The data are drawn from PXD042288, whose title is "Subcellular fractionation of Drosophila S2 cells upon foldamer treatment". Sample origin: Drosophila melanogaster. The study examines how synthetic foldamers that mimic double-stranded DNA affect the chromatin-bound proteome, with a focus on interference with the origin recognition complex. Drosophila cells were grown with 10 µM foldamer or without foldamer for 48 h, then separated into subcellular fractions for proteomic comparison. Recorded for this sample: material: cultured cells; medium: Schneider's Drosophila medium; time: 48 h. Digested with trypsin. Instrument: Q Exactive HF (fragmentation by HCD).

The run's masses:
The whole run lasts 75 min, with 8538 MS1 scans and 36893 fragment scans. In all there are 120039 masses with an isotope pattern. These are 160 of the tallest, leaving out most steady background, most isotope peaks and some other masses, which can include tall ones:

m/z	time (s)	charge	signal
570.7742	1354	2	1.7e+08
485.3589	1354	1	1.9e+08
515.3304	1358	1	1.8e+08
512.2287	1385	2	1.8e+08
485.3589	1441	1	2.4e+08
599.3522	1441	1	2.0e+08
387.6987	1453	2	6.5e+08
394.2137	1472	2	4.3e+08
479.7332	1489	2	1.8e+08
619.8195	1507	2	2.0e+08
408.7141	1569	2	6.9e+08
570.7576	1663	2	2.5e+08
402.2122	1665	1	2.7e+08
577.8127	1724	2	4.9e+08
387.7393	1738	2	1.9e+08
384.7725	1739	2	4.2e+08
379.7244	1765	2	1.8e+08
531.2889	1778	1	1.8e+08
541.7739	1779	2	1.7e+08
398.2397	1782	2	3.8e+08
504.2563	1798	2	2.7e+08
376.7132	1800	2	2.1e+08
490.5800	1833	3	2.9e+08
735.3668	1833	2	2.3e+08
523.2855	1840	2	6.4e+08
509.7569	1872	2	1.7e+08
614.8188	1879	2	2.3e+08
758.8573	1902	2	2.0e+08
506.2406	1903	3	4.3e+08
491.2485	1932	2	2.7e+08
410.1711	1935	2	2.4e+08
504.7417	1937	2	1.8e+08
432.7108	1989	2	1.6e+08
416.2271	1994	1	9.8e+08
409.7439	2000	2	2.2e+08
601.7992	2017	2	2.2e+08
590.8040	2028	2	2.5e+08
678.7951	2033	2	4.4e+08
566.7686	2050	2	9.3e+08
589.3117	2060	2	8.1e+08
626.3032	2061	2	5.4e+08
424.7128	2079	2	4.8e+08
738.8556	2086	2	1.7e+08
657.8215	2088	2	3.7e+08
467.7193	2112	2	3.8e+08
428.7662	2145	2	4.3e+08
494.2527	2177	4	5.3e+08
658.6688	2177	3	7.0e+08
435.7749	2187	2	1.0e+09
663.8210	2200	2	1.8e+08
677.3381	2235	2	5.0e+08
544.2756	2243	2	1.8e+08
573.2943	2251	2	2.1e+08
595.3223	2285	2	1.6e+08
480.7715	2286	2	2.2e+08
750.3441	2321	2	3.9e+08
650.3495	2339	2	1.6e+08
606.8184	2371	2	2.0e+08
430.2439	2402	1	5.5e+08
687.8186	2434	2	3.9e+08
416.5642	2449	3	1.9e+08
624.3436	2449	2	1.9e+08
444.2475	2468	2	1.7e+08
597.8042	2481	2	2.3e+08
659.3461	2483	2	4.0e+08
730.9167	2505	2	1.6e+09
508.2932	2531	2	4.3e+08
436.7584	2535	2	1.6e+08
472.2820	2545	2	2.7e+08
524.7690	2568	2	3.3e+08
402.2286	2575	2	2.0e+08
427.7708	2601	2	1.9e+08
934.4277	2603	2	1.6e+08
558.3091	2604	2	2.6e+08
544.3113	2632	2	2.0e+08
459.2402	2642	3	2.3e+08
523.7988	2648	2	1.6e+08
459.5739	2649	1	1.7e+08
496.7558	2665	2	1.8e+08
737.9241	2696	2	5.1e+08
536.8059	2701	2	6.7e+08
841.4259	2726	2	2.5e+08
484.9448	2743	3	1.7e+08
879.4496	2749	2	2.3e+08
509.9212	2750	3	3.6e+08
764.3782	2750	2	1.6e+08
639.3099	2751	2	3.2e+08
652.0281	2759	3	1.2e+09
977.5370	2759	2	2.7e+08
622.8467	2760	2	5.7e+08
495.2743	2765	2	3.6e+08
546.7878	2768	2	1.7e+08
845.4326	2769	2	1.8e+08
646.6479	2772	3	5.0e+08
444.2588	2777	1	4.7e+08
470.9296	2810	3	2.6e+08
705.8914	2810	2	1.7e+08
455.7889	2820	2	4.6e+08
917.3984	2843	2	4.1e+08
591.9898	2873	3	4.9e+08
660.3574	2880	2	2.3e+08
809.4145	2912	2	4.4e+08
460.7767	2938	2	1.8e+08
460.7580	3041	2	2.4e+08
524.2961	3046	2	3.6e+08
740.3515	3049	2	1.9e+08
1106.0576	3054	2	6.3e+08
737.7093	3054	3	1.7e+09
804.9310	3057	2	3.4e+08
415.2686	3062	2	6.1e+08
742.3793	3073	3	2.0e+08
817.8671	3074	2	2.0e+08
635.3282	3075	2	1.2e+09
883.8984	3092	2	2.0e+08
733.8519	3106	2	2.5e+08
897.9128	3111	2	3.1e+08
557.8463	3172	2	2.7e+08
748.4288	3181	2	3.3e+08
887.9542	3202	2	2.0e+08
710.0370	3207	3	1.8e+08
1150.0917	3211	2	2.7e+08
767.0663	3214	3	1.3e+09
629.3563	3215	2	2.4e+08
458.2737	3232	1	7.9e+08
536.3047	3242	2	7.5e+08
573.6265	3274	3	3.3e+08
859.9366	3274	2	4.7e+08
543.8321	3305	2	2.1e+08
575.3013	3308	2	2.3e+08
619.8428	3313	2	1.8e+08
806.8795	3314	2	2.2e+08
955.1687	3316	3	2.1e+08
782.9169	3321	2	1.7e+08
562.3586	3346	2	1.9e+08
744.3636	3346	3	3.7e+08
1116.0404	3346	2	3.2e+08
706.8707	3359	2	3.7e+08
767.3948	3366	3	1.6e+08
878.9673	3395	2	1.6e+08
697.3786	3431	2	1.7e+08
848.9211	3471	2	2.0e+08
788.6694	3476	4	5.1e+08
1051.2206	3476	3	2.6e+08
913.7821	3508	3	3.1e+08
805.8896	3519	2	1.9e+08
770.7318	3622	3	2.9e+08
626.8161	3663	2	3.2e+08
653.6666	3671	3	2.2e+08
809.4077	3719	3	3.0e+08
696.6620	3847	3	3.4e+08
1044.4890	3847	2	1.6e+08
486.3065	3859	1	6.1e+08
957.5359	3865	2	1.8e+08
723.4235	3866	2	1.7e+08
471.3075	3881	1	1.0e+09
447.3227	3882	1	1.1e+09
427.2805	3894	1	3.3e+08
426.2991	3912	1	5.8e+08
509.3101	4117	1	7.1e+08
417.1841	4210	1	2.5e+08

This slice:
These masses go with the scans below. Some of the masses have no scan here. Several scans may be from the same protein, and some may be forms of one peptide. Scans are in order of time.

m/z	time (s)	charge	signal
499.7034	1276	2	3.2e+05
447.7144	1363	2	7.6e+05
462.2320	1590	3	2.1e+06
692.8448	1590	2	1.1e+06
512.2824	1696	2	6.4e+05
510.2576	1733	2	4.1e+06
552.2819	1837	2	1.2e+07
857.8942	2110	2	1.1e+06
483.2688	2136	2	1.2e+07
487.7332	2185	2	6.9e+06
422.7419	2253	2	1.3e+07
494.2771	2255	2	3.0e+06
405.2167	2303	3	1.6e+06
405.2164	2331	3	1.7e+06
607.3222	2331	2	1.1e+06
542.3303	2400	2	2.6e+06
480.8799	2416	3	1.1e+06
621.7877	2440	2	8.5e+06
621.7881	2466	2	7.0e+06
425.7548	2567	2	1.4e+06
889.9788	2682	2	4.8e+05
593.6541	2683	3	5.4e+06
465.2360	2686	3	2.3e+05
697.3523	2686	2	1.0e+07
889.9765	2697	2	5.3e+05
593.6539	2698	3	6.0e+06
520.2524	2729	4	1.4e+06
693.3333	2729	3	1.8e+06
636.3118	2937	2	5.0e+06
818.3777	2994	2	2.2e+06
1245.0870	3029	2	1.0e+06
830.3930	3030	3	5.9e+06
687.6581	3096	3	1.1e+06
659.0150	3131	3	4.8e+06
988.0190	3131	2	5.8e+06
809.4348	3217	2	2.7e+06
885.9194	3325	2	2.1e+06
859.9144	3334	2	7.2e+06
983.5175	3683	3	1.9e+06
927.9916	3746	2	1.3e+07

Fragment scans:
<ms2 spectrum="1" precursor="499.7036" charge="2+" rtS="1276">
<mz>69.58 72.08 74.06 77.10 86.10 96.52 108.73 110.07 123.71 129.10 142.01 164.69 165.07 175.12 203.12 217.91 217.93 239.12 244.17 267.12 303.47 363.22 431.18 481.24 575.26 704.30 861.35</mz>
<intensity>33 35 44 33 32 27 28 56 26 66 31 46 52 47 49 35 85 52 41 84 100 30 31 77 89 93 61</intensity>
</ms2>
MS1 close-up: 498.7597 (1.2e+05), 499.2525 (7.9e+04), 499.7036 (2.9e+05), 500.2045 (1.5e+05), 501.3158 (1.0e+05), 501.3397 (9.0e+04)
Peak assignments: 175.12 (y1 +R), 575.26 (y5), 704.30 (y6 +E), 267.12 (a2)
Ranking:
1. M(ox)FEGNNDR, 90%
Source protein: SD10334p (unc-45, Q960B1)

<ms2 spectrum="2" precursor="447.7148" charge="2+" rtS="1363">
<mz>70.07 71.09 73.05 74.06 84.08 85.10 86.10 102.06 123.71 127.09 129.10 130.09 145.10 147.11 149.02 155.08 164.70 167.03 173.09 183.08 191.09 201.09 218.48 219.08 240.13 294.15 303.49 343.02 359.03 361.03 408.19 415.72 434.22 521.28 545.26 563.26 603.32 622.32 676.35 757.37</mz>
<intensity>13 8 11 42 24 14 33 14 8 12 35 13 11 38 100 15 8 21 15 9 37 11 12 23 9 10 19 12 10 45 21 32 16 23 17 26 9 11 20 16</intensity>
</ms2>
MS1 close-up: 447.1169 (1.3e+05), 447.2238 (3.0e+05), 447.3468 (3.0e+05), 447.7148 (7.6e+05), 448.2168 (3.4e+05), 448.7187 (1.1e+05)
Peak assignments: 147.11 (y1 +K), 434.22 (y4 +GTE), 563.26 (y5 +E), 676.35 (y6 +L), 219.08 (b2 +M(ox)A), 129.10 (y1-H2O), 130.09 (y1-NH3), 545.26 (y5-H2O), 155.08 (b2-CH4SO), 191.09 (a2), 415.72 (precursor-CH4SO++), 74.06 (immonium T), 84.08 (immonium K-NH3), 86.10 (immonium L/I), 102.06 (immonium E)
Ranking:
1. M(ox)ALEGTEK, 99%
Source protein: SD10334p (unc-45, Q960B1)

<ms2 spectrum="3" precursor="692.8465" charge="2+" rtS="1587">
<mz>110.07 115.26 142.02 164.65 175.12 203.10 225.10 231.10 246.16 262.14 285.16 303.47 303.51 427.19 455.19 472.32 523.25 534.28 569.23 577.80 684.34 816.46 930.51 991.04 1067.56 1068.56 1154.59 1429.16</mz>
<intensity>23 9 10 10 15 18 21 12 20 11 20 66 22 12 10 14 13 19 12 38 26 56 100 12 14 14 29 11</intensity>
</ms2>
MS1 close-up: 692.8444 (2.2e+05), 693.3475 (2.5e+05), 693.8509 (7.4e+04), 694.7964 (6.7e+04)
Peak assignments: 175.12 (y1 +R), 246.16 (y2 +A), 472.32 (y4 +LI), 816.46 (y7 +SQE), 930.51 (y8 +N), 1067.56 (y9 +H), 534.28 (y9++), 1154.59 (y10 +S), 577.80 (y10++), 231.10 (b2 +TE), 455.19 (b4 +SH), 569.23 (b5 +N), 203.10 (a2), 684.34 (precursor-NH3++), 225.10 (internal SH), 110.07 (immonium H), 1068.56 (y9 iso1)
Ranking:
1. TESHNSQELIAR, 99%
Source protein: SD10334p (unc-45, Q960B1)

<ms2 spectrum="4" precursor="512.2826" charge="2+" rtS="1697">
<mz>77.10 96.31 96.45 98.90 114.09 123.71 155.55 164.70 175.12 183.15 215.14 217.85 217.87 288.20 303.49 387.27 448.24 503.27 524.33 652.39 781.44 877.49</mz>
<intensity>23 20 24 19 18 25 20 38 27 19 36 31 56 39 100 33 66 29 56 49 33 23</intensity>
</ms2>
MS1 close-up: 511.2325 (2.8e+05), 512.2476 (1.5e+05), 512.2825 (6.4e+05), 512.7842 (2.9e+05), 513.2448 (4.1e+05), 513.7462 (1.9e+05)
Peak assignments: 175.12 (y1 +R), 288.20 (y2 +I), 387.27 (y3 +V), 524.33 (y4 +H), 652.39 (y5 +Q), 781.44 (y6 +E), 877.49 (y7-NH3), 215.14 (a2), 503.27 (precursor-H2O++)
Ranking:
1. ELEQHVIR, 99%
Source protein: Protein Nazo (Nazo, Q9VHT9)

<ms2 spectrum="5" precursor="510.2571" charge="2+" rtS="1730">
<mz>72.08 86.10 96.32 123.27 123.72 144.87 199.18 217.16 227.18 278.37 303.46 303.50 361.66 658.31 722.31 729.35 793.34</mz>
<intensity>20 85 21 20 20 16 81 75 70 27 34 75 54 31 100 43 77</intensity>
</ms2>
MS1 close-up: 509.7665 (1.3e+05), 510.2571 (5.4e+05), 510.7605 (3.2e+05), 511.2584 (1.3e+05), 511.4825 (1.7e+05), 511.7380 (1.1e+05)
Peak assignments: 722.31 (y6), 361.66 (y6++), 793.34 (y7 +A), 227.18 (b2 +LL), 658.31 (y6-CH4SO), 199.18 (a2), 86.10 (immonium L/I)
Ranking:
1. LLAPDM(ox)ESK, 35%
Source protein: SD10334p (unc-45, Q960B1), if the peptide is right

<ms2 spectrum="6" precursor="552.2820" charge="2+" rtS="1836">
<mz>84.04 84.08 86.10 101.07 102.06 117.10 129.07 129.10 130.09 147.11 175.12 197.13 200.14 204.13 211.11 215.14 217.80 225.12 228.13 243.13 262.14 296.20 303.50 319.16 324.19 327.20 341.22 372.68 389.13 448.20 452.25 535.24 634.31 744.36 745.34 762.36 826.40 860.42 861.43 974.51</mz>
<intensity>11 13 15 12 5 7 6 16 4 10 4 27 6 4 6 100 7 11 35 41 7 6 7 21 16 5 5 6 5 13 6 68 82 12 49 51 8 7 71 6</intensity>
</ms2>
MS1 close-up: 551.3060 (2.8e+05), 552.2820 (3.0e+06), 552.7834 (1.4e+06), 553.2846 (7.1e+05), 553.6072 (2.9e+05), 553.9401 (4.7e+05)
Peak assignments: 147.11 (y1 +K), 262.14 (y2 +D), 319.16 (y3 +G), 448.20 (y4 +E), 535.24 (y5 +S), 634.31 (y6 +V), 762.36 (y7 +Q), 861.43 (y8 +V), 243.13 (b2 +EI), 129.10 (y1-H2O), 130.09 (y1-NH3), 744.36 (y7-H2O), 745.34 (y7-NH3), 372.68 (y7-H2O++), 225.12 (b2-H2O), 324.19 (b3-H2O), 452.25 (b4-H2O), 102.06 (a1), 215.14 (a2), 200.14 (internal VQ-CO), 228.13 (internal VQ), 327.20 (internal VQV), 341.22 (internal IVQ), 389.13 (internal SEGD), 84.04 (immonium E-H2O), 84.08 (immonium K-NH3), 86.10 (immonium L/I), 101.07 (immonium Q)
Ranking:
1. EIVQVSEGDK, 99%
Source protein: Uncharacterized protein, isoform B (CT19744, A0A0B4K6I6)

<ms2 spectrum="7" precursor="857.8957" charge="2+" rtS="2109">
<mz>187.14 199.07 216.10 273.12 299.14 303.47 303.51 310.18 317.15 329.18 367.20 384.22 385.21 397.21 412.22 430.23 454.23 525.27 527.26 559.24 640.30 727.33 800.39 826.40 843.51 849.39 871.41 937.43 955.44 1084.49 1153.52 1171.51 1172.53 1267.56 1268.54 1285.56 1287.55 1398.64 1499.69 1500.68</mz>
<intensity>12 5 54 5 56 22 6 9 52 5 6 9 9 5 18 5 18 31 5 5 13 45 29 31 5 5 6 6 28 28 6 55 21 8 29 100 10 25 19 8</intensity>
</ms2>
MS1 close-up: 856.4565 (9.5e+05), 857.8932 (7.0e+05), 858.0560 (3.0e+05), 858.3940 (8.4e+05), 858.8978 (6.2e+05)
Peak assignments: 310.18 (y2 +YK), 397.21 (y3 +S), 454.23 (y4 +G), 525.27 (y5 +A), 640.30 (y6 +D), 727.33 (y7 +S), 826.40 (y8 +V), 955.44 (y9 +E), 1084.49 (y10 +E), 1171.51 (y11 +S), 1285.56 (y12 +N), 1398.64 (y13 +I), 1499.69 (y14 +T), 216.10 (b2 +TN), 317.15 (b3 +T), 430.23 (b4 +I), 937.43 (y9-H2O), 1153.52 (y11-H2O), 1267.56 (y12-H2O), 1268.54 (y12-NH3), 199.07 (b2-NH3), 299.14 (b3-H2O), 412.22 (b4-H2O), 849.39 (precursor-NH3++)
Ranking:
1. TNTINSEEVSDAGSYK, 99%
Source protein: SD10334p (unc-45, Q960B1)

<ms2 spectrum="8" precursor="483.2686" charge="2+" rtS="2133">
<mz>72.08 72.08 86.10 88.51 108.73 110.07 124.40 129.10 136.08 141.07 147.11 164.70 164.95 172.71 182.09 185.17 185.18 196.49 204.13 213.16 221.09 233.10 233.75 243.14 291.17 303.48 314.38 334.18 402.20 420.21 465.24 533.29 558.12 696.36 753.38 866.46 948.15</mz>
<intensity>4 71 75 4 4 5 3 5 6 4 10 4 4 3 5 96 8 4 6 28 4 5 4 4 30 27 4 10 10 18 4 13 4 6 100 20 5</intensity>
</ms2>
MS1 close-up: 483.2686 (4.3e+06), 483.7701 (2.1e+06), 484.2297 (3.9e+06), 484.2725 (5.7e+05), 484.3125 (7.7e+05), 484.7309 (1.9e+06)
Peak assignments: 147.11 (y1 +K), 204.13 (y2 +G), 291.17 (y3 +S), 420.21 (y4 +E), 533.29 (y5 +I), 696.36 (y6 +Y), 753.38 (y7 +G), 866.46 (y8 +L), 213.16 (b2 +VL), 129.10 (y1-H2O), 402.20 (y4-H2O), 185.17 (a2), 221.09 (internal GY), 243.14 (internal IE), 334.18 (internal LGY), 72.08 (immonium V), 86.10 (immonium L/I), 136.08 (immonium Y)
Ranking:
1. VLGYIESGK, 99%
Source protein: Uncharacterized protein, isoform B (CT19744, A0A0B4K6I6)

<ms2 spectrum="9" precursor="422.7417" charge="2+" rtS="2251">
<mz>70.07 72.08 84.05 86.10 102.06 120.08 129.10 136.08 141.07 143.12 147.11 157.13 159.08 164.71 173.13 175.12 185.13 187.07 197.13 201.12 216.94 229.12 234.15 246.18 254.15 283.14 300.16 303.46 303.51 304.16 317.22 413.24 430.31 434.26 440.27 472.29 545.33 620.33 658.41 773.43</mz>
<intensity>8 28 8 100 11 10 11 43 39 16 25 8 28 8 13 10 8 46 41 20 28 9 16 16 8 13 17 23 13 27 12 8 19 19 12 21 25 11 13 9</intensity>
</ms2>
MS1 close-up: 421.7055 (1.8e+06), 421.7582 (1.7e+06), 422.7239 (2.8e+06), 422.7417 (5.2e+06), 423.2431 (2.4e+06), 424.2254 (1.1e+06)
Peak assignments: 147.11 (y1 +K), 246.18 (y2 +V), 317.22 (y3 +A), 430.31 (y4 +L), 545.33 (y5 +D), 658.41 (y6 +I), 773.43 (y7 +D), 187.07 (b2 +AD), 300.16 (b3 +I), 129.10 (y1-H2O), 159.08 (a2), 157.13 (internal LA-CO), 185.13 (internal LA), 201.12 (internal DI-CO), 229.12 (internal DI), 413.24 (internal IDLA), 72.08 (immonium V), 86.10 (immonium L/I)
Ranking:
1. ADIDLAVK, 99%
Source protein: Uncharacterized protein, isoform B (CT19744, A0A0B4K6I6)

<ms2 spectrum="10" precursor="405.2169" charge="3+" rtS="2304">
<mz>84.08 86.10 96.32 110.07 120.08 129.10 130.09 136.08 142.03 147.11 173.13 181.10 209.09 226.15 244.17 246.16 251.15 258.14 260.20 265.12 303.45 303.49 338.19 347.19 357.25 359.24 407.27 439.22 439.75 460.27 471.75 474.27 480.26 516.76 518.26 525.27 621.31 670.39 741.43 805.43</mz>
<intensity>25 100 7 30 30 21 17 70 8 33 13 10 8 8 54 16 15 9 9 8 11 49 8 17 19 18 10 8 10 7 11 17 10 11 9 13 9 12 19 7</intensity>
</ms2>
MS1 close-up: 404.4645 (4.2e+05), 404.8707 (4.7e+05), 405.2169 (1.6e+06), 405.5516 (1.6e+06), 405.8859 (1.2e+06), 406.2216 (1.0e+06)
Peak assignments: 246.16 (y2 +AR), 359.24 (y3 +L), 474.27 (y4 +D), 621.31 (y5 +M(ox)), 805.43 (y7 +AL), 471.75 (y8++ +H), 480.26 (b5), 670.39 (y6-CH4SO), 741.43 (y7-CH4SO), 439.75 (y8-CH4SO++), 244.17 (a3), 338.19 (internal SIH), 86.10 (immonium L/I), 110.07 (immonium H)
Ranking:
1. ASIHALM(ox)DLAR, 99%
Source protein: SD10334p (unc-45, Q960B1)

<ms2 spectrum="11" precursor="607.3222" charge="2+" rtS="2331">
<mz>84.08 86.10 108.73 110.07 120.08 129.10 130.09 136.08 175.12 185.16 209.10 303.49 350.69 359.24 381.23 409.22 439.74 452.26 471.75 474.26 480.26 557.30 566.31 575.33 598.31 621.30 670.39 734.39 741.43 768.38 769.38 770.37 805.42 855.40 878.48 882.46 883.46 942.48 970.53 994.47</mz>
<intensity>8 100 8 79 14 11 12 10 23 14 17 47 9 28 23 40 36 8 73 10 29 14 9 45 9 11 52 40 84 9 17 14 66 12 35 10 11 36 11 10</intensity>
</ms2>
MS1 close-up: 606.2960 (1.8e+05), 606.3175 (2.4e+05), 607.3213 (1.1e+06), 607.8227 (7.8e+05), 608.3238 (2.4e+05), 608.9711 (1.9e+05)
Same neutral mass as scan 10, at another charge and at about the same time. Shared peaks include that scan's b5, y3, y4, y5, y7 and y8++.
Peak assignments: 175.12 (y1 +R), 359.24 (y3 +LA), 474.26 (y4 +D), 621.30 (y5 +M(ox)), 734.39 (y6 +L), 805.42 (y7 +A), 942.48 (y8 +H), 471.75 (y8++), 409.22 (b4), 480.26 (b5 +A), 855.40 (b8 +LM(ox)D), 557.30 (y5-CH4SO), 670.39 (y6-CH4SO), 741.43 (y7-CH4SO), 439.74 (y8-CH4SO++), 575.33 (b6-H2O), 381.23 (a4), 452.26 (a5), 598.31 (precursor-H2O++), 209.10 (internal HA), 86.10 (immonium L/I), 110.07 (immonium H)
Ranking:
1. ASIHALM(ox)DLAR, 99%
Source protein: SD10334p (unc-45, Q960B1)

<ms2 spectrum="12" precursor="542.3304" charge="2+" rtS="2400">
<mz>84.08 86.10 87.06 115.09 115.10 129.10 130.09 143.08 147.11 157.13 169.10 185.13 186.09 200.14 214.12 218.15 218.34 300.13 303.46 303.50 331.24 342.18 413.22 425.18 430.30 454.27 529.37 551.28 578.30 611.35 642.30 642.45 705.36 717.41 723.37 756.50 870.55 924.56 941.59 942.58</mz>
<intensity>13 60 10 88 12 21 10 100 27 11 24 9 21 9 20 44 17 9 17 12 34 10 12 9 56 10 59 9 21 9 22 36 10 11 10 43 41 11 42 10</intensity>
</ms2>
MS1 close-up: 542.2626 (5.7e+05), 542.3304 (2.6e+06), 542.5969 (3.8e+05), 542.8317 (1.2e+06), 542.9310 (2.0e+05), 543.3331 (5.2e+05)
Peak assignments: 147.11 (y1 +K), 218.15 (y2 +A), 331.24 (y3 +L), 430.30 (y4 +V), 529.37 (y5 +V), 642.45 (y6 +L), 756.50 (y7 +N), 870.55 (y8 +N), 941.59 (y9 +A), 143.08 (b2 +AA), 214.12 (b3 +A), 129.10 (y1-H2O), 130.09 (y1-NH3), 200.14 (y2-H2O), 924.56 (y9-NH3), 425.18 (b5-NH3), 115.09 (a2), 157.13 (internal LA-CO), 185.13 (internal LA), 186.09 (internal AN), 300.13 (internal ANN), 342.18 (internal NNL), 84.08 (immonium K-NH3), 86.10 (immonium L/I), 87.06 (immonium N)
Ranking:
1. AAANNLVVLAK, 99%
Source protein: SD10334p (unc-45, Q960B1)

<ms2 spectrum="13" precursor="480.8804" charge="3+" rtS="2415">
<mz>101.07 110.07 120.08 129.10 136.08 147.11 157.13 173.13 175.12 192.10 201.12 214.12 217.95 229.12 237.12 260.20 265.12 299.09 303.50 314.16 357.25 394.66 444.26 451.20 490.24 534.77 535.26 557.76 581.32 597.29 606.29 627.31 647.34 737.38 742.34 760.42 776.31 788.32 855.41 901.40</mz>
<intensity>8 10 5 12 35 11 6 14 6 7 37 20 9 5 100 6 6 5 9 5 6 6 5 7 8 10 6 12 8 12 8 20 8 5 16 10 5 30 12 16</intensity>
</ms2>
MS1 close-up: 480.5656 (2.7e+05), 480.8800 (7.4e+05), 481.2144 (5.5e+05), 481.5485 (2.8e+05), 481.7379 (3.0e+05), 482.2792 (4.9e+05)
Peak assignments: no assignments
Ranking: no peptide assigned

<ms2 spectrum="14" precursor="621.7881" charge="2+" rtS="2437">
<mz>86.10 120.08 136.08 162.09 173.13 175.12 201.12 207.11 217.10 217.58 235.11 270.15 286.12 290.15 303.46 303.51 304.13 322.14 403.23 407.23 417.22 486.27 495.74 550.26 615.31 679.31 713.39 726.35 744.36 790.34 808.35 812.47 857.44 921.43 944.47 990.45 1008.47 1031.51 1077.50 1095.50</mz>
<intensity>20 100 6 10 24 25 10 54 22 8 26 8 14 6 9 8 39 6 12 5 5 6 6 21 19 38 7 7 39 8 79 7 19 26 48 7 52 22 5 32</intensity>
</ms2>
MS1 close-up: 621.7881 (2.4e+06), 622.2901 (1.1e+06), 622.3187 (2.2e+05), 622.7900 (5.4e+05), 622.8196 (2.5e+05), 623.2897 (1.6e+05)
Peak assignments: 175.12 (y1 +R), 290.15 (y2 +D), 403.23 (y3 +I), 550.26 (y4 +M(ox)), 679.31 (y5 +E), 808.35 (y6 +E), 921.43 (y7 +L), 1008.47 (y8 +S), 1095.50 (y9 +S), 235.11 (b2 +FS), 322.14 (b3 +S), 615.31 (y5-CH4SO), 744.36 (y6-CH4SO), 790.34 (y6-H2O), 857.44 (y7-CH4SO), 944.47 (y8-CH4SO), 990.45 (y8-H2O), 495.74 (y8-H2O++), 1031.51 (y9-CH4SO), 217.10 (b2-H2O), 304.13 (b3-H2O), 417.22 (b4-H2O), 207.11 (a2), 173.13 (internal SL-CO), 201.12 (internal SL), 86.10 (immonium L/I), 120.08 (immonium F)
Ranking:
1. FSSLEEM(ox)IDR, 99%
Source protein: Uncharacterized protein, isoform B (CT19744, A0A0B4K6I6)

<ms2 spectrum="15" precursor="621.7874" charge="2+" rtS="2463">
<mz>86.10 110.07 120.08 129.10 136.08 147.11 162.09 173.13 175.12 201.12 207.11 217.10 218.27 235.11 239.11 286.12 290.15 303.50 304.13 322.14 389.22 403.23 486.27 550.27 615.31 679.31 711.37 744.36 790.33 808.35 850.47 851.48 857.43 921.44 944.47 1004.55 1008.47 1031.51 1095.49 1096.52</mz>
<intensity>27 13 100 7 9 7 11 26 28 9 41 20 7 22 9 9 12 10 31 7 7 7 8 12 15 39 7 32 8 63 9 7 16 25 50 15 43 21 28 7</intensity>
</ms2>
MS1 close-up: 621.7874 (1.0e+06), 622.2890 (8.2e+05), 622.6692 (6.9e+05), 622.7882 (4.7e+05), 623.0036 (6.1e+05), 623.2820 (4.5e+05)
Same precursor as scan 14 and at about the same time. Shared peaks include scan 14's y2, y3, y4, y5, y6, y7, y8 and y9.
Peak assignments: 175.12 (y1 +R), 290.15 (y2 +D), 403.23 (y3 +I), 550.27 (y4 +M(ox)), 679.31 (y5 +E), 808.35 (y6 +E), 921.44 (y7 +L), 1008.47 (y8 +S), 1095.49 (y9 +S), 235.11 (b2 +FS), 322.14 (b3 +S), 486.27 (y4-CH4SO), 615.31 (y5-CH4SO), 744.36 (y6-CH4SO), 857.43 (y7-CH4SO), 944.47 (y8-CH4SO), 1031.51 (y9-CH4SO), 217.10 (b2-H2O), 304.13 (b3-H2O), 207.11 (a2), 173.13 (internal SL-CO), 201.12 (internal SL), 86.10 (immonium L/I), 120.08 (immonium F)
Ranking:
1. FSSLEEM(ox)IDR, 99%
Source protein: Uncharacterized protein, isoform B (CT19744, A0A0B4K6I6)

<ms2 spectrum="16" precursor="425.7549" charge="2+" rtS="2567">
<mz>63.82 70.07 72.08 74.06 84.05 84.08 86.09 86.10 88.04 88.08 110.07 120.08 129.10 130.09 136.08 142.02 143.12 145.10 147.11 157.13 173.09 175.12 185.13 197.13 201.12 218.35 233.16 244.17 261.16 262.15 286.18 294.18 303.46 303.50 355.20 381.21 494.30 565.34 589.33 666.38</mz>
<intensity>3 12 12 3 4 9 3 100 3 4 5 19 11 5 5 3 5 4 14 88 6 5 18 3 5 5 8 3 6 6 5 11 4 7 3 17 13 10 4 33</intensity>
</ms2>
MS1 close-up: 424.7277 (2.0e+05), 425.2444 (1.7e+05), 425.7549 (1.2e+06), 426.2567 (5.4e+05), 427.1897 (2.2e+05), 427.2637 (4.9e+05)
Peak assignments: 147.11 (y1 +K), 294.18 (y2 +F), 381.21 (y3 +S), 494.30 (y4 +L), 565.34 (y5 +A), 666.38 (y6 +T), 185.13 (b2 +AI), 286.18 (b3 +T), 129.10 (y1-H2O), 130.09 (y1-NH3), 157.13 (a2), 145.10 (internal TA-CO), 173.09 (internal TA), 201.12 (internal LS), 74.06 (immonium T), 84.08 (immonium K-NH3), 86.10 (immonium L/I), 120.08 (immonium F)
Ranking:
1. AITALSFK, 99%
Source protein: Protein LST8 homolog (Lst8, Q9W328)

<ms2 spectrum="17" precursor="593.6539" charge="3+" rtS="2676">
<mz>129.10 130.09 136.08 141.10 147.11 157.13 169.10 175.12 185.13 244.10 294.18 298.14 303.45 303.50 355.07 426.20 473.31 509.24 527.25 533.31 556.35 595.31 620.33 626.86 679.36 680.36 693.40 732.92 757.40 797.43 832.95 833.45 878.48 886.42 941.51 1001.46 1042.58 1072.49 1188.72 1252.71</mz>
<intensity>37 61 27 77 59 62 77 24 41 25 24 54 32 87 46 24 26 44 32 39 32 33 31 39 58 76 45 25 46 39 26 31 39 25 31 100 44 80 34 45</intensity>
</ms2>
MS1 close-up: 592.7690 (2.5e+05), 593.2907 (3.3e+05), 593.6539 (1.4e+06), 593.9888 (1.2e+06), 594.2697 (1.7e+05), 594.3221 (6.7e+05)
Peak assignments: 147.11 (y1 +K), 473.31 (y5), 757.40 (y7 +HM(ox)), 1042.58 (y10 +TAL), 1252.71 (y12 +PL), 626.86 (y12++), 169.10 (b2 +PA), 298.14 (b3 +E), 426.20 (b4 +Q), 527.25 (b5 +T), 129.10 (y1-H2O), 130.09 (y1-NH3), 556.35 (y6-CH4SO), 693.40 (y7-CH4SO), 1188.72 (y12-CH4SO), 797.43 (y15-NH3++), 832.95 (y16-NH3++), 509.24 (b5-H2O), 141.10 (a2), 157.13 (internal AL-CO), 185.13 (internal AL), 833.45 (y16-NH3++ iso1)
Ranking:
1. PAEQTPLTALHM(ox)AALAK, 98%
Source protein: Uncharacterized protein, isoform B (CT19744, A0A0B4K6I6)

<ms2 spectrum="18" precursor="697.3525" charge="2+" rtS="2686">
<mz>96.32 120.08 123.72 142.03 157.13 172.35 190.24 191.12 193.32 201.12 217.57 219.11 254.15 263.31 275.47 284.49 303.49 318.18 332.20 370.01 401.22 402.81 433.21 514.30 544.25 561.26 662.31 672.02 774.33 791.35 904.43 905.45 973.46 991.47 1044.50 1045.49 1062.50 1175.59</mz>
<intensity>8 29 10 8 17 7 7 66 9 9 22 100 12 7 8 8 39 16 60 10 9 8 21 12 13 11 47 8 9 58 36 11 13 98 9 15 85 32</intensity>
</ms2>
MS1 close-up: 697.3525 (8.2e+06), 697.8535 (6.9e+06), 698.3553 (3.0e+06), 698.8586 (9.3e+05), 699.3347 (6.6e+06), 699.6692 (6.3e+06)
Peak assignments: 318.18 (y3 +NGK), 433.21 (y4 +D), 561.26 (y5 +Q), 662.31 (y6 +T), 791.35 (y7 +E), 904.43 (y8 +L), 991.47 (y9 +S), 1062.50 (y10 +A), 1175.59 (y11 +L), 219.11 (b2 +AF), 332.20 (b3 +L), 774.33 (y7-NH3), 973.46 (y9-H2O), 1044.50 (y10-H2O), 191.12 (a2), 201.12 (internal SL), 120.08 (immonium F)
Ranking:
1. AFLASLETQDNGK, 99%
Source protein: Uncharacterized protein, isoform B (CT19744, A0A0B4K6I6)

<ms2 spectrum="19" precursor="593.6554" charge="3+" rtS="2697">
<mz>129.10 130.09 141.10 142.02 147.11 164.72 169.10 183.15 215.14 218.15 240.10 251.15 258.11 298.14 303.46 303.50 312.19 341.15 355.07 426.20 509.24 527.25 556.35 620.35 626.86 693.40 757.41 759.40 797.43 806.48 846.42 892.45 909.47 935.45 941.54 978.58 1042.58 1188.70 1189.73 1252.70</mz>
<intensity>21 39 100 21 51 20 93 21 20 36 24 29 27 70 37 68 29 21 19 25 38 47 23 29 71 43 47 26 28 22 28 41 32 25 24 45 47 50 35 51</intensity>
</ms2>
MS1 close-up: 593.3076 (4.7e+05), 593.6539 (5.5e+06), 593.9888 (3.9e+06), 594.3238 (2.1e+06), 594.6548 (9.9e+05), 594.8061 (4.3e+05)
Same precursor as scan 17 and at about the same time. Shared peaks include that scan's b3, b4, b5, y1, y7, y10, y12 and y12++.
Peak assignments: 147.11 (y1 +K), 218.15 (y2 +A), 620.35 (y6), 757.41 (y7 +H), 941.54 (y9 +AL), 1042.58 (y10 +T), 1252.70 (y12 +PL), 626.86 (y12++), 169.10 (b2 +PA), 298.14 (b3 +E), 426.20 (b4 +Q), 527.25 (b5 +T), 909.47 (b9), 129.10 (y1-H2O), 130.09 (y1-NH3), 556.35 (y6-CH4SO), 978.58 (y10-CH4SO), 797.43 (y15-NH3++), 509.24 (b5-H2O), 892.45 (b9-NH3), 141.10 (a2), 215.14 (internal LT), 240.10 (internal EQ-H2O), 251.15 (internal LH), 258.11 (internal EQ), 312.19 (internal TPL)
Ranking:
1. PAEQTPLTALHM(ox)AALAK, 99%
Source protein: Uncharacterized protein, isoform B (CT19744, A0A0B4K6I6)

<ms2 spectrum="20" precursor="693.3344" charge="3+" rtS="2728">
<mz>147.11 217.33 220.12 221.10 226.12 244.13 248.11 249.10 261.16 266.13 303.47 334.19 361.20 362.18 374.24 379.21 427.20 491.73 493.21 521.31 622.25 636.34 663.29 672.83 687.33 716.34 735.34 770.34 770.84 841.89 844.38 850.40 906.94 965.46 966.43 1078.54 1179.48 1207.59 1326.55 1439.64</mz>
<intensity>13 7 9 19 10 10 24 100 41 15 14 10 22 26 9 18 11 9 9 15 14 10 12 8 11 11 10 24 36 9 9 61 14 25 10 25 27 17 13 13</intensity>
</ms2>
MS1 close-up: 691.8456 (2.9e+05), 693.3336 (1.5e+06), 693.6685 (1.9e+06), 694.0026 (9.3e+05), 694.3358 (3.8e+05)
Peak assignments: 147.11 (y1 +K), 261.16 (y2 +N), 374.24 (y3 +I), 521.31 (y4 +F), 636.34 (y5 +D), 965.46 (y8 +DDV), 1078.54 (y9 +L), 1207.59 (y10 +E), 672.83 (y11++ +H), 850.40 (y14++ +PEE), 906.94 (y15++ +I), 266.13 (b2 +QH), 379.21 (b3 +I), 244.13 (y2-NH3), 841.89 (y14-NH3++), 248.11 (b2-H2O), 249.10 (b2-NH3), 361.20 (b3-H2O), 362.18 (b3-NH3), 716.34 (b6-H2O), 427.20 (b7-H2O++), 491.73 (b8-H2O++), 1326.55 (b11-NH3), 663.29 (b11-H2O++), 770.34 (b13-H2O++), 770.84 (b13-NH3++), 844.38 (b14-NH3++), 687.33 (precursor-H2O+++), 493.21 (internal PEEH), 622.25 (internal PEEHE)
Ranking:
1. QHIPEEHELDDVDFINK, 99%
Source protein: SD10334p (unc-45, Q960B1)

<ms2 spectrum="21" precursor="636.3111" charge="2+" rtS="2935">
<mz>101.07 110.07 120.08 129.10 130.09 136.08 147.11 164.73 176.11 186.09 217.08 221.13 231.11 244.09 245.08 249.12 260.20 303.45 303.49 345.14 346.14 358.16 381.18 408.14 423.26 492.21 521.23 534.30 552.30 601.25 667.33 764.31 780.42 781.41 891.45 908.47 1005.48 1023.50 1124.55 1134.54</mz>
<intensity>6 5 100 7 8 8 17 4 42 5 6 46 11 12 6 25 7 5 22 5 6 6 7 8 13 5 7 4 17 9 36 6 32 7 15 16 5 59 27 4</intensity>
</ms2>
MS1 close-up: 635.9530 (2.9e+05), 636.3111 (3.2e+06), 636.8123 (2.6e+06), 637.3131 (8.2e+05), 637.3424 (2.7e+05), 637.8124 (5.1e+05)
Peak assignments: 147.11 (y1 +K), 260.20 (y2 +I), 423.26 (y3 +Y), 552.30 (y4 +E), 667.33 (y5 +D), 780.42 (y6 +I), 908.47 (y7 +Q), 1023.50 (y8 +D), 1124.55 (y9 +T), 249.12 (b2 +FT), 492.21 (b4 +DQ), 129.10 (y1-H2O), 130.09 (y1-NH3), 534.30 (y4-H2O), 891.45 (y7-NH3), 1005.48 (y8-H2O), 231.11 (b2-H2O), 346.14 (b3-H2O), 221.13 (a2), 217.08 (internal TD), 244.09 (internal DQ), 245.08 (internal DE), 345.14 (internal TDQ), 358.16 (internal IDE), 408.14 (internal DEY), 521.23 (internal IDEY), 101.07 (immonium Q), 120.08 (immonium F), 136.08 (immonium Y)
Ranking:
1. FTDQIDEYIK, 99%
Source protein: SD10334p (unc-45, Q960B1)

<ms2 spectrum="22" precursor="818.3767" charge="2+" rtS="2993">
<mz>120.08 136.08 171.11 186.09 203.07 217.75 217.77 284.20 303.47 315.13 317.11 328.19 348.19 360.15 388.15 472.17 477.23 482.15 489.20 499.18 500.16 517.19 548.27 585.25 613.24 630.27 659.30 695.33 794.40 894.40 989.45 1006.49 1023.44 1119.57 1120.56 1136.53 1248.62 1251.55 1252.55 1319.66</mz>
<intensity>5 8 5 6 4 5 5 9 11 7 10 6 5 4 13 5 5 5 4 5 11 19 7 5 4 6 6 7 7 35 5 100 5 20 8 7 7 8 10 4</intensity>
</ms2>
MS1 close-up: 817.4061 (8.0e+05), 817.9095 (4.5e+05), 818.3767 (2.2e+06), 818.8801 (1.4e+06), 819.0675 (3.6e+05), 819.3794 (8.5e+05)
Peak assignments: 348.19 (y3 +NSK), 477.23 (y4 +E), 548.27 (y5 +A), 695.33 (y6 +F), 794.40 (y7 +V), 1006.49 (y9 +PD), 1119.57 (y10 +I), 1248.62 (y11 +E), 1319.66 (y12 +A), 203.07 (b2 +SD), 317.11 (b3 +N), 388.15 (b4 +A), 517.19 (b5 +E), 630.27 (b6 +I), 989.45 (y9-NH3), 499.18 (b5-H2O), 500.16 (b5-NH3), 613.24 (b6-NH3), 360.15 (a4), 186.09 (internal NA), 315.13 (internal NAE), 659.30 (internal PDVFAE), 120.08 (immonium F)
Ranking:
1. SDNAEIPDVFAENSK, 99%
Source protein: SD10334p (unc-45, Q960B1)

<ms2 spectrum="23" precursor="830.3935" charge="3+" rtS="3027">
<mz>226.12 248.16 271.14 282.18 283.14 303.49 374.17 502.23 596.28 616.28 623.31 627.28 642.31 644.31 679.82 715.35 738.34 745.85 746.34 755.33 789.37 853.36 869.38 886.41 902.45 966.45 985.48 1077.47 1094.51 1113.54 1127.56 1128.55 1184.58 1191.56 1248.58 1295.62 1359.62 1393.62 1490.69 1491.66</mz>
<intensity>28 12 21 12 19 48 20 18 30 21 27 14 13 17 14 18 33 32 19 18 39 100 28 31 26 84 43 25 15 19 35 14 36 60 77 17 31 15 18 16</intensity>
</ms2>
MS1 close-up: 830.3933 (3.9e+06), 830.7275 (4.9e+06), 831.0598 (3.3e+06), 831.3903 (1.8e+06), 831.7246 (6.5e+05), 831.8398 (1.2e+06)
Peak assignments: 248.16 (y2 +TK), 623.31 (y5 +DM(ox)L), 738.34 (y6 +D), 853.36 (y7 +D), 966.45 (y8 +I), 1094.51 (y9 +Q), 1191.56 (y10 +P), 596.28 (y10++), 1248.58 (y11 +G), 271.14 (b3 +VGN), 644.31 (b6 +PFE), 886.41 (b8 +QN), 985.48 (b9 +V), 1113.54 (b10 +Q), 789.37 (y7-CH4SO), 902.45 (y8-CH4SO), 1077.47 (y9-NH3), 1127.56 (y10-CH4SO), 1184.58 (y11-CH4SO), 616.28 (y11-NH3++), 1359.62 (y12-NH3), 679.82 (y12-H2O++), 627.28 (b6-NH3), 755.33 (b7-NH3), 869.38 (b8-NH3), 226.12 (internal PQ), 283.14 (internal QGP), 374.17 (internal PFE), 502.23 (internal PFEQ), 715.35 (internal PFEQNV)
Ranking:
1. VGNPFEQNVQQGPQIDDDM(ox)LTK, 99%
Source protein: Uncharacterized protein, isoform B (CT19744, A0A0B4K6I6)

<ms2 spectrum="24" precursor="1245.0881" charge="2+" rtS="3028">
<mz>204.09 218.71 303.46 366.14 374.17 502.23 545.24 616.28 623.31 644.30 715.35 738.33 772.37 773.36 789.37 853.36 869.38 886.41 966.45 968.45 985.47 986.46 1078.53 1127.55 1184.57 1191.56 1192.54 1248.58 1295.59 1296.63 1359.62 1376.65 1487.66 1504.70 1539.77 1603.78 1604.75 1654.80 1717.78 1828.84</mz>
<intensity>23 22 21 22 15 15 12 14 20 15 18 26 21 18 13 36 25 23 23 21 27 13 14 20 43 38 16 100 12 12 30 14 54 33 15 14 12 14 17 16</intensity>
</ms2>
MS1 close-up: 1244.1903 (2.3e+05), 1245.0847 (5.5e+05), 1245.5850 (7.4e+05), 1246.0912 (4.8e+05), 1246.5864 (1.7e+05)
The same neutral mass as scan 23, at another charge and at about the same time. Shared peaks include that scan's b8, b9, y5, y6, y7, y8, y10 and y11.
Peak assignments: 623.31 (y5), 738.33 (y6 +D), 853.36 (y7 +D), 966.45 (y8 +I), 1191.56 (y10 +PQ), 1248.58 (y11 +G), 1376.65 (y12 +Q), 1504.70 (y13 +Q), 1603.78 (y14 +V), 644.30 (b6), 772.37 (b7 +Q), 886.41 (b8 +N), 985.47 (b9 +V), 789.37 (y7-CH4SO), 616.28 (y11-NH3++), 1359.62 (y12-NH3), 1487.66 (y13-NH3), 1539.77 (y14-CH4SO), 1828.84 (y16-NH3), 869.38 (b8-NH3), 968.45 (b9-NH3), 374.17 (internal PFE), 502.23 (internal PFEQ), 715.35 (internal PFEQNV)
Ranking:
1. VGNPFEQNVQQGPQIDDDM(ox)LTK, 99%
Source protein: Uncharacterized protein, isoform B (CT19744, A0A0B4K6I6)

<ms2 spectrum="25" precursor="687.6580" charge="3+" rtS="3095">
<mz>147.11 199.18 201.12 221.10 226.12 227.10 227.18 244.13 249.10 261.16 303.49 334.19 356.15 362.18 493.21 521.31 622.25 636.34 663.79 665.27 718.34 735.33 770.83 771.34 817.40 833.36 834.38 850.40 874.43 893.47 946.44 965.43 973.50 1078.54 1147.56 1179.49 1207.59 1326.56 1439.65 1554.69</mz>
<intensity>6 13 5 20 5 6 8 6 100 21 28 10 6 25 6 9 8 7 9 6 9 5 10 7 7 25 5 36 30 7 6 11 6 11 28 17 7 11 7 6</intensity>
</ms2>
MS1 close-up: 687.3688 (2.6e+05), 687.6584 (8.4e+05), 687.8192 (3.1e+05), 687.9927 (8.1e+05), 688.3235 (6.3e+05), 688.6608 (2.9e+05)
Relative to scan 20, this peptide measures about 17.03 Da lighter. Shared peaks include that scan's y1, y2, y4, y5, y9, y10 and y14++. Moved by the same mass: scan 20's b2 to 249.10, b3 to 362.18.
Peak assignments: 147.11 (y1 +K), 261.16 (y2 +N), 521.31 (y4 +FI), 636.34 (y5 +D), 1078.54 (y9), 1207.59 (y10 +E), 850.40 (y14++), 249.10 (b2 +(pyro)-QH), 362.18 (b3 +I), 1326.56 (b11), 663.79 (b11++), 770.83 (b13++ +VD), 244.13 (y2-NH3), 965.43 (b8-H2O), 221.10 (a2), 334.19 (a3), 227.10 (internal PE), 356.15 (internal PEE), 493.21 (internal PEEH), 622.25 (internal PEEHE), 735.33 (internal PEEHEL)
Ranking:
1. (pyro)-QHIPEEHELDDVDFINK, 99%
Source protein: SD10334p (unc-45, Q960B1)

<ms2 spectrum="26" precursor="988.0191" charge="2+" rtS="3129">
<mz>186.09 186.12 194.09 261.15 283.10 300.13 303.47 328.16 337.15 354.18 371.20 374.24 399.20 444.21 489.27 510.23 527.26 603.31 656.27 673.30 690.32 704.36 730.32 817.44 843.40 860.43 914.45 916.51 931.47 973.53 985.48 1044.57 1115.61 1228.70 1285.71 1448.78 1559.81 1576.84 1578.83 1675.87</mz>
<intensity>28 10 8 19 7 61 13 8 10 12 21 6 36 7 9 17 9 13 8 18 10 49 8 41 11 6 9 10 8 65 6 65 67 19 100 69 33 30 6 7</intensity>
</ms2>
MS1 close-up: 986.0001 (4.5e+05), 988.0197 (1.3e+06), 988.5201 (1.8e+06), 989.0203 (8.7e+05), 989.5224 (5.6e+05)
Peak assignments: 261.15 (y2 +NK), 374.24 (y3 +I), 489.27 (y4 +D), 603.31 (y5 +N), 704.36 (y6 +T), 817.44 (y7 +I), 916.51 (y8 +V), 973.53 (y9 +G), 1044.57 (y10 +A), 1115.61 (y11 +A), 1228.70 (y12 +L), 1285.71 (y13 +G), 1448.78 (y14 +Y), 1576.84 (y15 +Q), 186.09 (b2 +AN), 300.13 (b3 +N), 399.20 (b4 +V), 527.26 (b5 +Q), 690.32 (b6 +Y), 860.43 (b8 +GL), 931.47 (b9 +A), 1559.81 (y15-NH3), 283.10 (b3-NH3), 510.23 (b5-NH3), 673.30 (b6-NH3), 730.32 (b7-NH3), 843.40 (b8-NH3), 985.48 (b10-NH3), 371.20 (a4), 328.16 (internal NNV), 444.21 (internal ITND)
Ranking:
1. ANNVQYGLAAGVITNDINK, 99%
Source protein: Uncharacterized protein, isoform B (CT19744, A0A0B4K6I6)

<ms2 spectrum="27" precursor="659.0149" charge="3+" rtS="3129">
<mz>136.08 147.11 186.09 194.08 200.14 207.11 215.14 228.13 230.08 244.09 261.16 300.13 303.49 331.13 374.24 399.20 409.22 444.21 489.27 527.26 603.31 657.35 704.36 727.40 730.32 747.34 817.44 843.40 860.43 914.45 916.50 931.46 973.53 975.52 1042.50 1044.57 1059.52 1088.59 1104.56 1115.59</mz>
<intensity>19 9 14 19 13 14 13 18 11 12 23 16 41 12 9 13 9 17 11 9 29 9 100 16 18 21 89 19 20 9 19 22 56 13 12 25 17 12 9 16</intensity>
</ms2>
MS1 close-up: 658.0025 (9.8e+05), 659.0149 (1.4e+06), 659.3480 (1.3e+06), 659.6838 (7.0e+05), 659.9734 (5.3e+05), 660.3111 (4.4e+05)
Same neutral mass as scan 26, in a different charge state and at about the same time. Recurring here: scan 26's y2, y3, y4, y5, y6, y7, y9 and y10.
Peak assignments: 147.11 (y1 +K), 261.16 (y2 +N), 374.24 (y3 +I), 489.27 (y4 +D), 603.31 (y5 +N), 704.36 (y6 +T), 817.44 (y7 +I), 409.22 (y7++), 973.53 (y9 +GV), 1044.57 (y10 +A), 186.09 (b2 +AN), 300.13 (b3 +N), 399.20 (b4 +V), 527.26 (b5 +Q), 747.34 (b7 +YG), 860.43 (b8 +L), 931.46 (b9 +A), 1059.52 (b11 +AG), 730.32 (b7-NH3), 843.40 (b8-NH3), 1042.50 (b11-NH3), 200.14 (internal VQ-CO), 215.14 (internal IT), 228.13 (internal VQ), 230.08 (internal ND), 331.13 (internal TND), 444.21 (internal ITND), 136.08 (immonium Y)
Ranking:
1. ANNVQYGLAAGVITNDINK, 99%
Source protein: Uncharacterized protein, isoform B (CT19744, A0A0B4K6I6)

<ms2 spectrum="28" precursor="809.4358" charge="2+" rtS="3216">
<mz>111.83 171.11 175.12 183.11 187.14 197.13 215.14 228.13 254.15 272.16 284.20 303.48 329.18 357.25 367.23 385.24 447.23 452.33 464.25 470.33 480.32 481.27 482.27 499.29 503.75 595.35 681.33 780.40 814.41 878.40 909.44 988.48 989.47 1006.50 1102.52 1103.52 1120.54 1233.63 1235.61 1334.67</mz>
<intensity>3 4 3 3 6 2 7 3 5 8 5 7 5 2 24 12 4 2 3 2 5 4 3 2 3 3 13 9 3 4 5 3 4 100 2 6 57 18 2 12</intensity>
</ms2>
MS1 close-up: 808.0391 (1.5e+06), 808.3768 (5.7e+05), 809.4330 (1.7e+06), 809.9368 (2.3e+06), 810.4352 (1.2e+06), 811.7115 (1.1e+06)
Peak assignments: 175.12 (y1 +R), 447.23 (y4 +SGQ), 681.33 (y6 +SF), 780.40 (y7 +V), 909.44 (y8 +E), 1006.50 (y9 +P), 503.75 (y9++), 1120.54 (y10 +N), 1233.63 (y11 +I), 1334.67 (y12 +T), 171.11 (b2 +IG), 284.20 (b3 +I), 385.24 (b4 +T), 988.48 (y9-H2O), 989.47 (y9-NH3), 1102.52 (y10-H2O), 1103.52 (y10-NH3), 367.23 (b4-H2O), 480.32 (b5-H2O), 595.35 (b6-NH3), 357.25 (a4), 187.14 (internal IT-CO), 197.13 (internal IT-H2O), 215.14 (internal IT), 228.13 (internal IN), 254.15 (internal GIT-H2O), 272.16 (internal GIT), 329.18 (internal TIN)
Ranking:
1. IGITINPEVSFSGQR, 99%
Source protein: SD10334p (unc-45, Q960B1)

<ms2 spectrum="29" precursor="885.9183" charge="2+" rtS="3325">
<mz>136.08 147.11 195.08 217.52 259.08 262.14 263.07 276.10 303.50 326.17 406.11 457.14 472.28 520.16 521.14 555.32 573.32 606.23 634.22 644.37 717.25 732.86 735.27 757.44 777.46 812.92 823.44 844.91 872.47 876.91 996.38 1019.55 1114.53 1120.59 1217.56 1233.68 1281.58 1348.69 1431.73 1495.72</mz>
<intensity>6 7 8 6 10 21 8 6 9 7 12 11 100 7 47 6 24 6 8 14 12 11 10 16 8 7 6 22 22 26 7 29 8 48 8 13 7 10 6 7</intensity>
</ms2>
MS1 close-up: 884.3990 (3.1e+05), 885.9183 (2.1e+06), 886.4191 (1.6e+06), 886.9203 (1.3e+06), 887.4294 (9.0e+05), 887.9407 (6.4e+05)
Peak assignments: 147.11 (y1 +K), 262.14 (y2 +D), 472.28 (y4 +PI), 573.32 (y5 +T), 644.37 (y6 +A), 757.44 (y7 +L), 872.47 (y8 +D), 1019.55 (y9 +F), 1120.59 (y10 +T), 1233.68 (y11 +L), 1348.69 (y12 +D), 1495.72 (y13 +M(ox)), 276.10 (b2 +QM(ox)), 555.32 (y5-H2O), 1431.73 (y13-CH4SO), 259.08 (b2-NH3), 406.11 (b3-NH3), 520.16 (b4-H2O), 521.14 (b4-NH3), 634.22 (b5-NH3), 735.27 (b6-NH3), 996.38 (b8-H2O), 876.91 (precursor-H2O++), 263.07 (internal M(ox)D), 326.17 (internal PID)
Ranking:
1. QM(ox)M(ox)DLTFDLATPIDK, 99%
Source protein: SD10334p (unc-45, Q960B1)

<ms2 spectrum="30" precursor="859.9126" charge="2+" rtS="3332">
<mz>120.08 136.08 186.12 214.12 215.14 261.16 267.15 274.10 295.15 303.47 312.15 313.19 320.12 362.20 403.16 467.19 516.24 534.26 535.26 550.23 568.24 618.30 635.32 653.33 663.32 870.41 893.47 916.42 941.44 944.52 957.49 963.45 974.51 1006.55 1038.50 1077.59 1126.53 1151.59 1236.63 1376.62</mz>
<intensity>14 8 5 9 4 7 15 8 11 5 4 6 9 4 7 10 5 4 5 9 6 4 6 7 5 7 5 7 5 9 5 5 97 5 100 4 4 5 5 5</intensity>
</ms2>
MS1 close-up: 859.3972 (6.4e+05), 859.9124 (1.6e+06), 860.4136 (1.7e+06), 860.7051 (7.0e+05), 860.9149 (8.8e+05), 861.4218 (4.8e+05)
Peak assignments: 870.41 (y8), 941.44 (y9 +A), 1038.50 (y10 +P), 1151.59 (y11 +I), 295.15 (b2 +FF), 467.19 (b4 +GD), 568.24 (b5 +T), 963.45 (b10), 974.51 (y10-CH4SO), 550.23 (b5-H2O), 663.32 (b6-H2O), 267.15 (a2), 215.14 (internal TI), 274.10 (internal GDT), 320.12 (internal FGD), 120.08 (immonium F)
Ranking:
1. FFGDTIPAGGFVSM(ox)TR, 90%
Source protein: Uncharacterized protein, isoform B (CT19744, A0A0B4K6I6)

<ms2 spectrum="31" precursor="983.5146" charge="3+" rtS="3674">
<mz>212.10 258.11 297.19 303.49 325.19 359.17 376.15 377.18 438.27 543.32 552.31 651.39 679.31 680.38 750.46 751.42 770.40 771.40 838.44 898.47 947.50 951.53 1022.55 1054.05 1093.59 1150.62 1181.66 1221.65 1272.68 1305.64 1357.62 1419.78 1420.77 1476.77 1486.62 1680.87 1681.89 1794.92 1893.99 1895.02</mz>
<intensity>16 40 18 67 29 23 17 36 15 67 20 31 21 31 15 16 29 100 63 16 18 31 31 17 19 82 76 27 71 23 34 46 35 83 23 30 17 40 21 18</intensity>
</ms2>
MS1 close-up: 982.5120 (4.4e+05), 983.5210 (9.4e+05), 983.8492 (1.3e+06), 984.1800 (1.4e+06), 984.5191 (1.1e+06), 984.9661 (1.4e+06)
Peak assignments: 543.32 (y5), 680.38 (y6 +H), 751.42 (y7 +A), 838.44 (y8 +S), 951.53 (y9 +I), 1022.55 (y10 +A), 1093.59 (y11 +A), 1150.62 (y12 +G), 1221.65 (y13 +A), 1419.78 (y15 +PT), 1476.77 (y16 +G), 1680.87 (y18 +GF), 1794.92 (y19 +N), 1893.99 (y20 +V), 947.50 (y20++), 1054.05 (y22++ +NV), 1272.68 (y27++), 258.11 (b3 +EAG), 325.19 (internal PAGV), 359.17 (internal GFGP), 438.27 (internal PAGVI), 552.31 (internal PAGVIN)
Ranking:
1. EAGFPAGVINVVNGFGPTAGAAISAHPDIAK, 99%
Source protein: Uncharacterized protein, isoform B (CT19744, A0A0B4K6I6)

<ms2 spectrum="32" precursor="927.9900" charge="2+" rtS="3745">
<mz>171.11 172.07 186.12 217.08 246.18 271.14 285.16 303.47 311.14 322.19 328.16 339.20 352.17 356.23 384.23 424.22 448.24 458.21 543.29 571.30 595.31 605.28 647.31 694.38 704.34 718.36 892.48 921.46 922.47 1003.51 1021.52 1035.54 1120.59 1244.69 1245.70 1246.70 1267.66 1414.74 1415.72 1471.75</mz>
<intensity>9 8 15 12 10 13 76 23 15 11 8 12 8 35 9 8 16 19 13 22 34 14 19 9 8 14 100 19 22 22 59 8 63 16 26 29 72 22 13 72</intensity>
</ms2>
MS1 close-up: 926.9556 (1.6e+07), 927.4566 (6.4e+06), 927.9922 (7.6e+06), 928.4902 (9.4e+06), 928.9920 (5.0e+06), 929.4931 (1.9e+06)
Peak assignments: 246.18 (y2 +VK), 448.24 (y4 +SD), 595.31 (y5 +F), 694.38 (y6 +V), 892.48 (y8 +PT), 1021.52 (y9 +E), 1120.59 (y10 +V), 1267.66 (y11 +F), 1414.74 (y12 +F), 1471.75 (y13 +G), 171.11 (b2 +IG), 285.16 (b3 +N), 384.23 (b4 +V), 1003.51 (y9-H2O), 424.22 (b5-NH3), 571.30 (b6-NH3), 718.36 (b7-NH3), 356.23 (a4), 172.07 (internal GN), 271.14 (internal GNV), 328.16 (internal GNVG), 352.17 (internal GFF), 647.31 (internal PTVFSD)
Ranking:
1. IGNVGFFVEPTVFSDVK, 99%
Source protein: Uncharacterized protein, isoform B (CT19744, A0A0B4K6I6)

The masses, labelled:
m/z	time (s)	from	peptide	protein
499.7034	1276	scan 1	M(ox)FEGNNDR	unc-45
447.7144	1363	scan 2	M(ox)ALEGTEK	unc-45
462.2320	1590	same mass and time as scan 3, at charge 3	TESHNSQELIAR	unc-45
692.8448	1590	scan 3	TESHNSQELIAR	unc-45
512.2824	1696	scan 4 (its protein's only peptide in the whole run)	ELEQHVIR	Nazo (rests on one peptide)
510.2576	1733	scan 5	LLAPDM(ox)ESK (only a guess)	unc-45, if the peptide is right
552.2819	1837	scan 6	EIVQVSEGDK	Uncharacterized protein, isoform B (A0A0B4K6I6)
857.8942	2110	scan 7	TNTINSEEVSDAGSYK	unc-45
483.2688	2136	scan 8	VLGYIESGK	Uncharacterized protein, isoform B (A0A0B4K6I6)
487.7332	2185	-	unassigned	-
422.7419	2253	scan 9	ADIDLAVK	Uncharacterized protein, isoform B (A0A0B4K6I6)
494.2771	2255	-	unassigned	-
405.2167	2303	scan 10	ASIHALM(ox)DLAR	unc-45
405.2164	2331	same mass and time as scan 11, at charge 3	ASIHALM(ox)DLAR	unc-45
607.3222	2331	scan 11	ASIHALM(ox)DLAR	unc-45
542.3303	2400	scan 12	AAANNLVVLAK	unc-45
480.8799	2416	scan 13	unassigned	-
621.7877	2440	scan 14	FSSLEEM(ox)IDR	Uncharacterized protein, isoform B (A0A0B4K6I6)
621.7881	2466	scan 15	FSSLEEM(ox)IDR	Uncharacterized protein, isoform B (A0A0B4K6I6)
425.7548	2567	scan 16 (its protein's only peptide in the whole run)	AITALSFK	Lst8 (rests on one peptide)
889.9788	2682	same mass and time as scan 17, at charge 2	PAEQTPLTALHM(ox)AALAK	Uncharacterized protein, isoform B (A0A0B4K6I6)
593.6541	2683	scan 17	PAEQTPLTALHM(ox)AALAK	Uncharacterized protein, isoform B (A0A0B4K6I6)
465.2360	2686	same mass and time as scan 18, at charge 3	AFLASLETQDNGK	Uncharacterized protein, isoform B (A0A0B4K6I6)
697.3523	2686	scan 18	AFLASLETQDNGK	Uncharacterized protein, isoform B (A0A0B4K6I6)
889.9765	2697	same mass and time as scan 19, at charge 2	PAEQTPLTALHM(ox)AALAK	Uncharacterized protein, isoform B (A0A0B4K6I6)
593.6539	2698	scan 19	PAEQTPLTALHM(ox)AALAK	Uncharacterized protein, isoform B (A0A0B4K6I6)
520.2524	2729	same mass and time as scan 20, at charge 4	QHIPEEHELDDVDFINK	unc-45
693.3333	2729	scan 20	QHIPEEHELDDVDFINK	unc-45
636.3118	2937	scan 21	FTDQIDEYIK	unc-45
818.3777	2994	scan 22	SDNAEIPDVFAENSK	unc-45
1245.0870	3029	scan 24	VGNPFEQNVQQGPQIDDDM(ox)LTK	Uncharacterized protein, isoform B (A0A0B4K6I6)
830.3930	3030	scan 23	VGNPFEQNVQQGPQIDDDM(ox)LTK	Uncharacterized protein, isoform B (A0A0B4K6I6)
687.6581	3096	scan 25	(pyro)-QHIPEEHELDDVDFINK	unc-45
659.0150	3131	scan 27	ANNVQYGLAAGVITNDINK	Uncharacterized protein, isoform B (A0A0B4K6I6)
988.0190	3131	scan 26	ANNVQYGLAAGVITNDINK	Uncharacterized protein, isoform B (A0A0B4K6I6)
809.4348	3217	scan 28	IGITINPEVSFSGQR	unc-45
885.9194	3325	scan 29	QM(ox)M(ox)DLTFDLATPIDK	unc-45
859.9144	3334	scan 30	FFGDTIPAGGFVSM(ox)TR	Uncharacterized protein, isoform B (A0A0B4K6I6)
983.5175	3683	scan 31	EAGFPAGVINVVNGFGPTAGAAISAHPDIAK	Uncharacterized protein, isoform B (A0A0B4K6I6)
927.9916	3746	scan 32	IGNVGFFVEPTVFSDVK	Uncharacterized protein, isoform B (A0A0B4K6I6)

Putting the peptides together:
- Scans 1, 2, 3, 7, 10, 11, 12, 20, 21, 22, 25, 28 and 29: 11 peptides of SD10334p (unc-45, Q960B1). These scans cover residues 2-17, 147-161, 164-174, 381-390, 558-568, 607-623, 643-654, 681-688, 700-714, 796-803 and 926-940 of its 947 residues. Scan 5 may belong here too.
- Scans 6, 8, 9, 14, 15, 17, 18, 19, 23, 24, 26, 27, 30, 31 and 32: 11 peptides of Uncharacterized protein, isoform B (CT19744, A0A0B4K6I6). These scans cover residues 61-78, 114-126, 152-167, 205-252, 343-373, 386-402 and 422-450 of its 508 residues.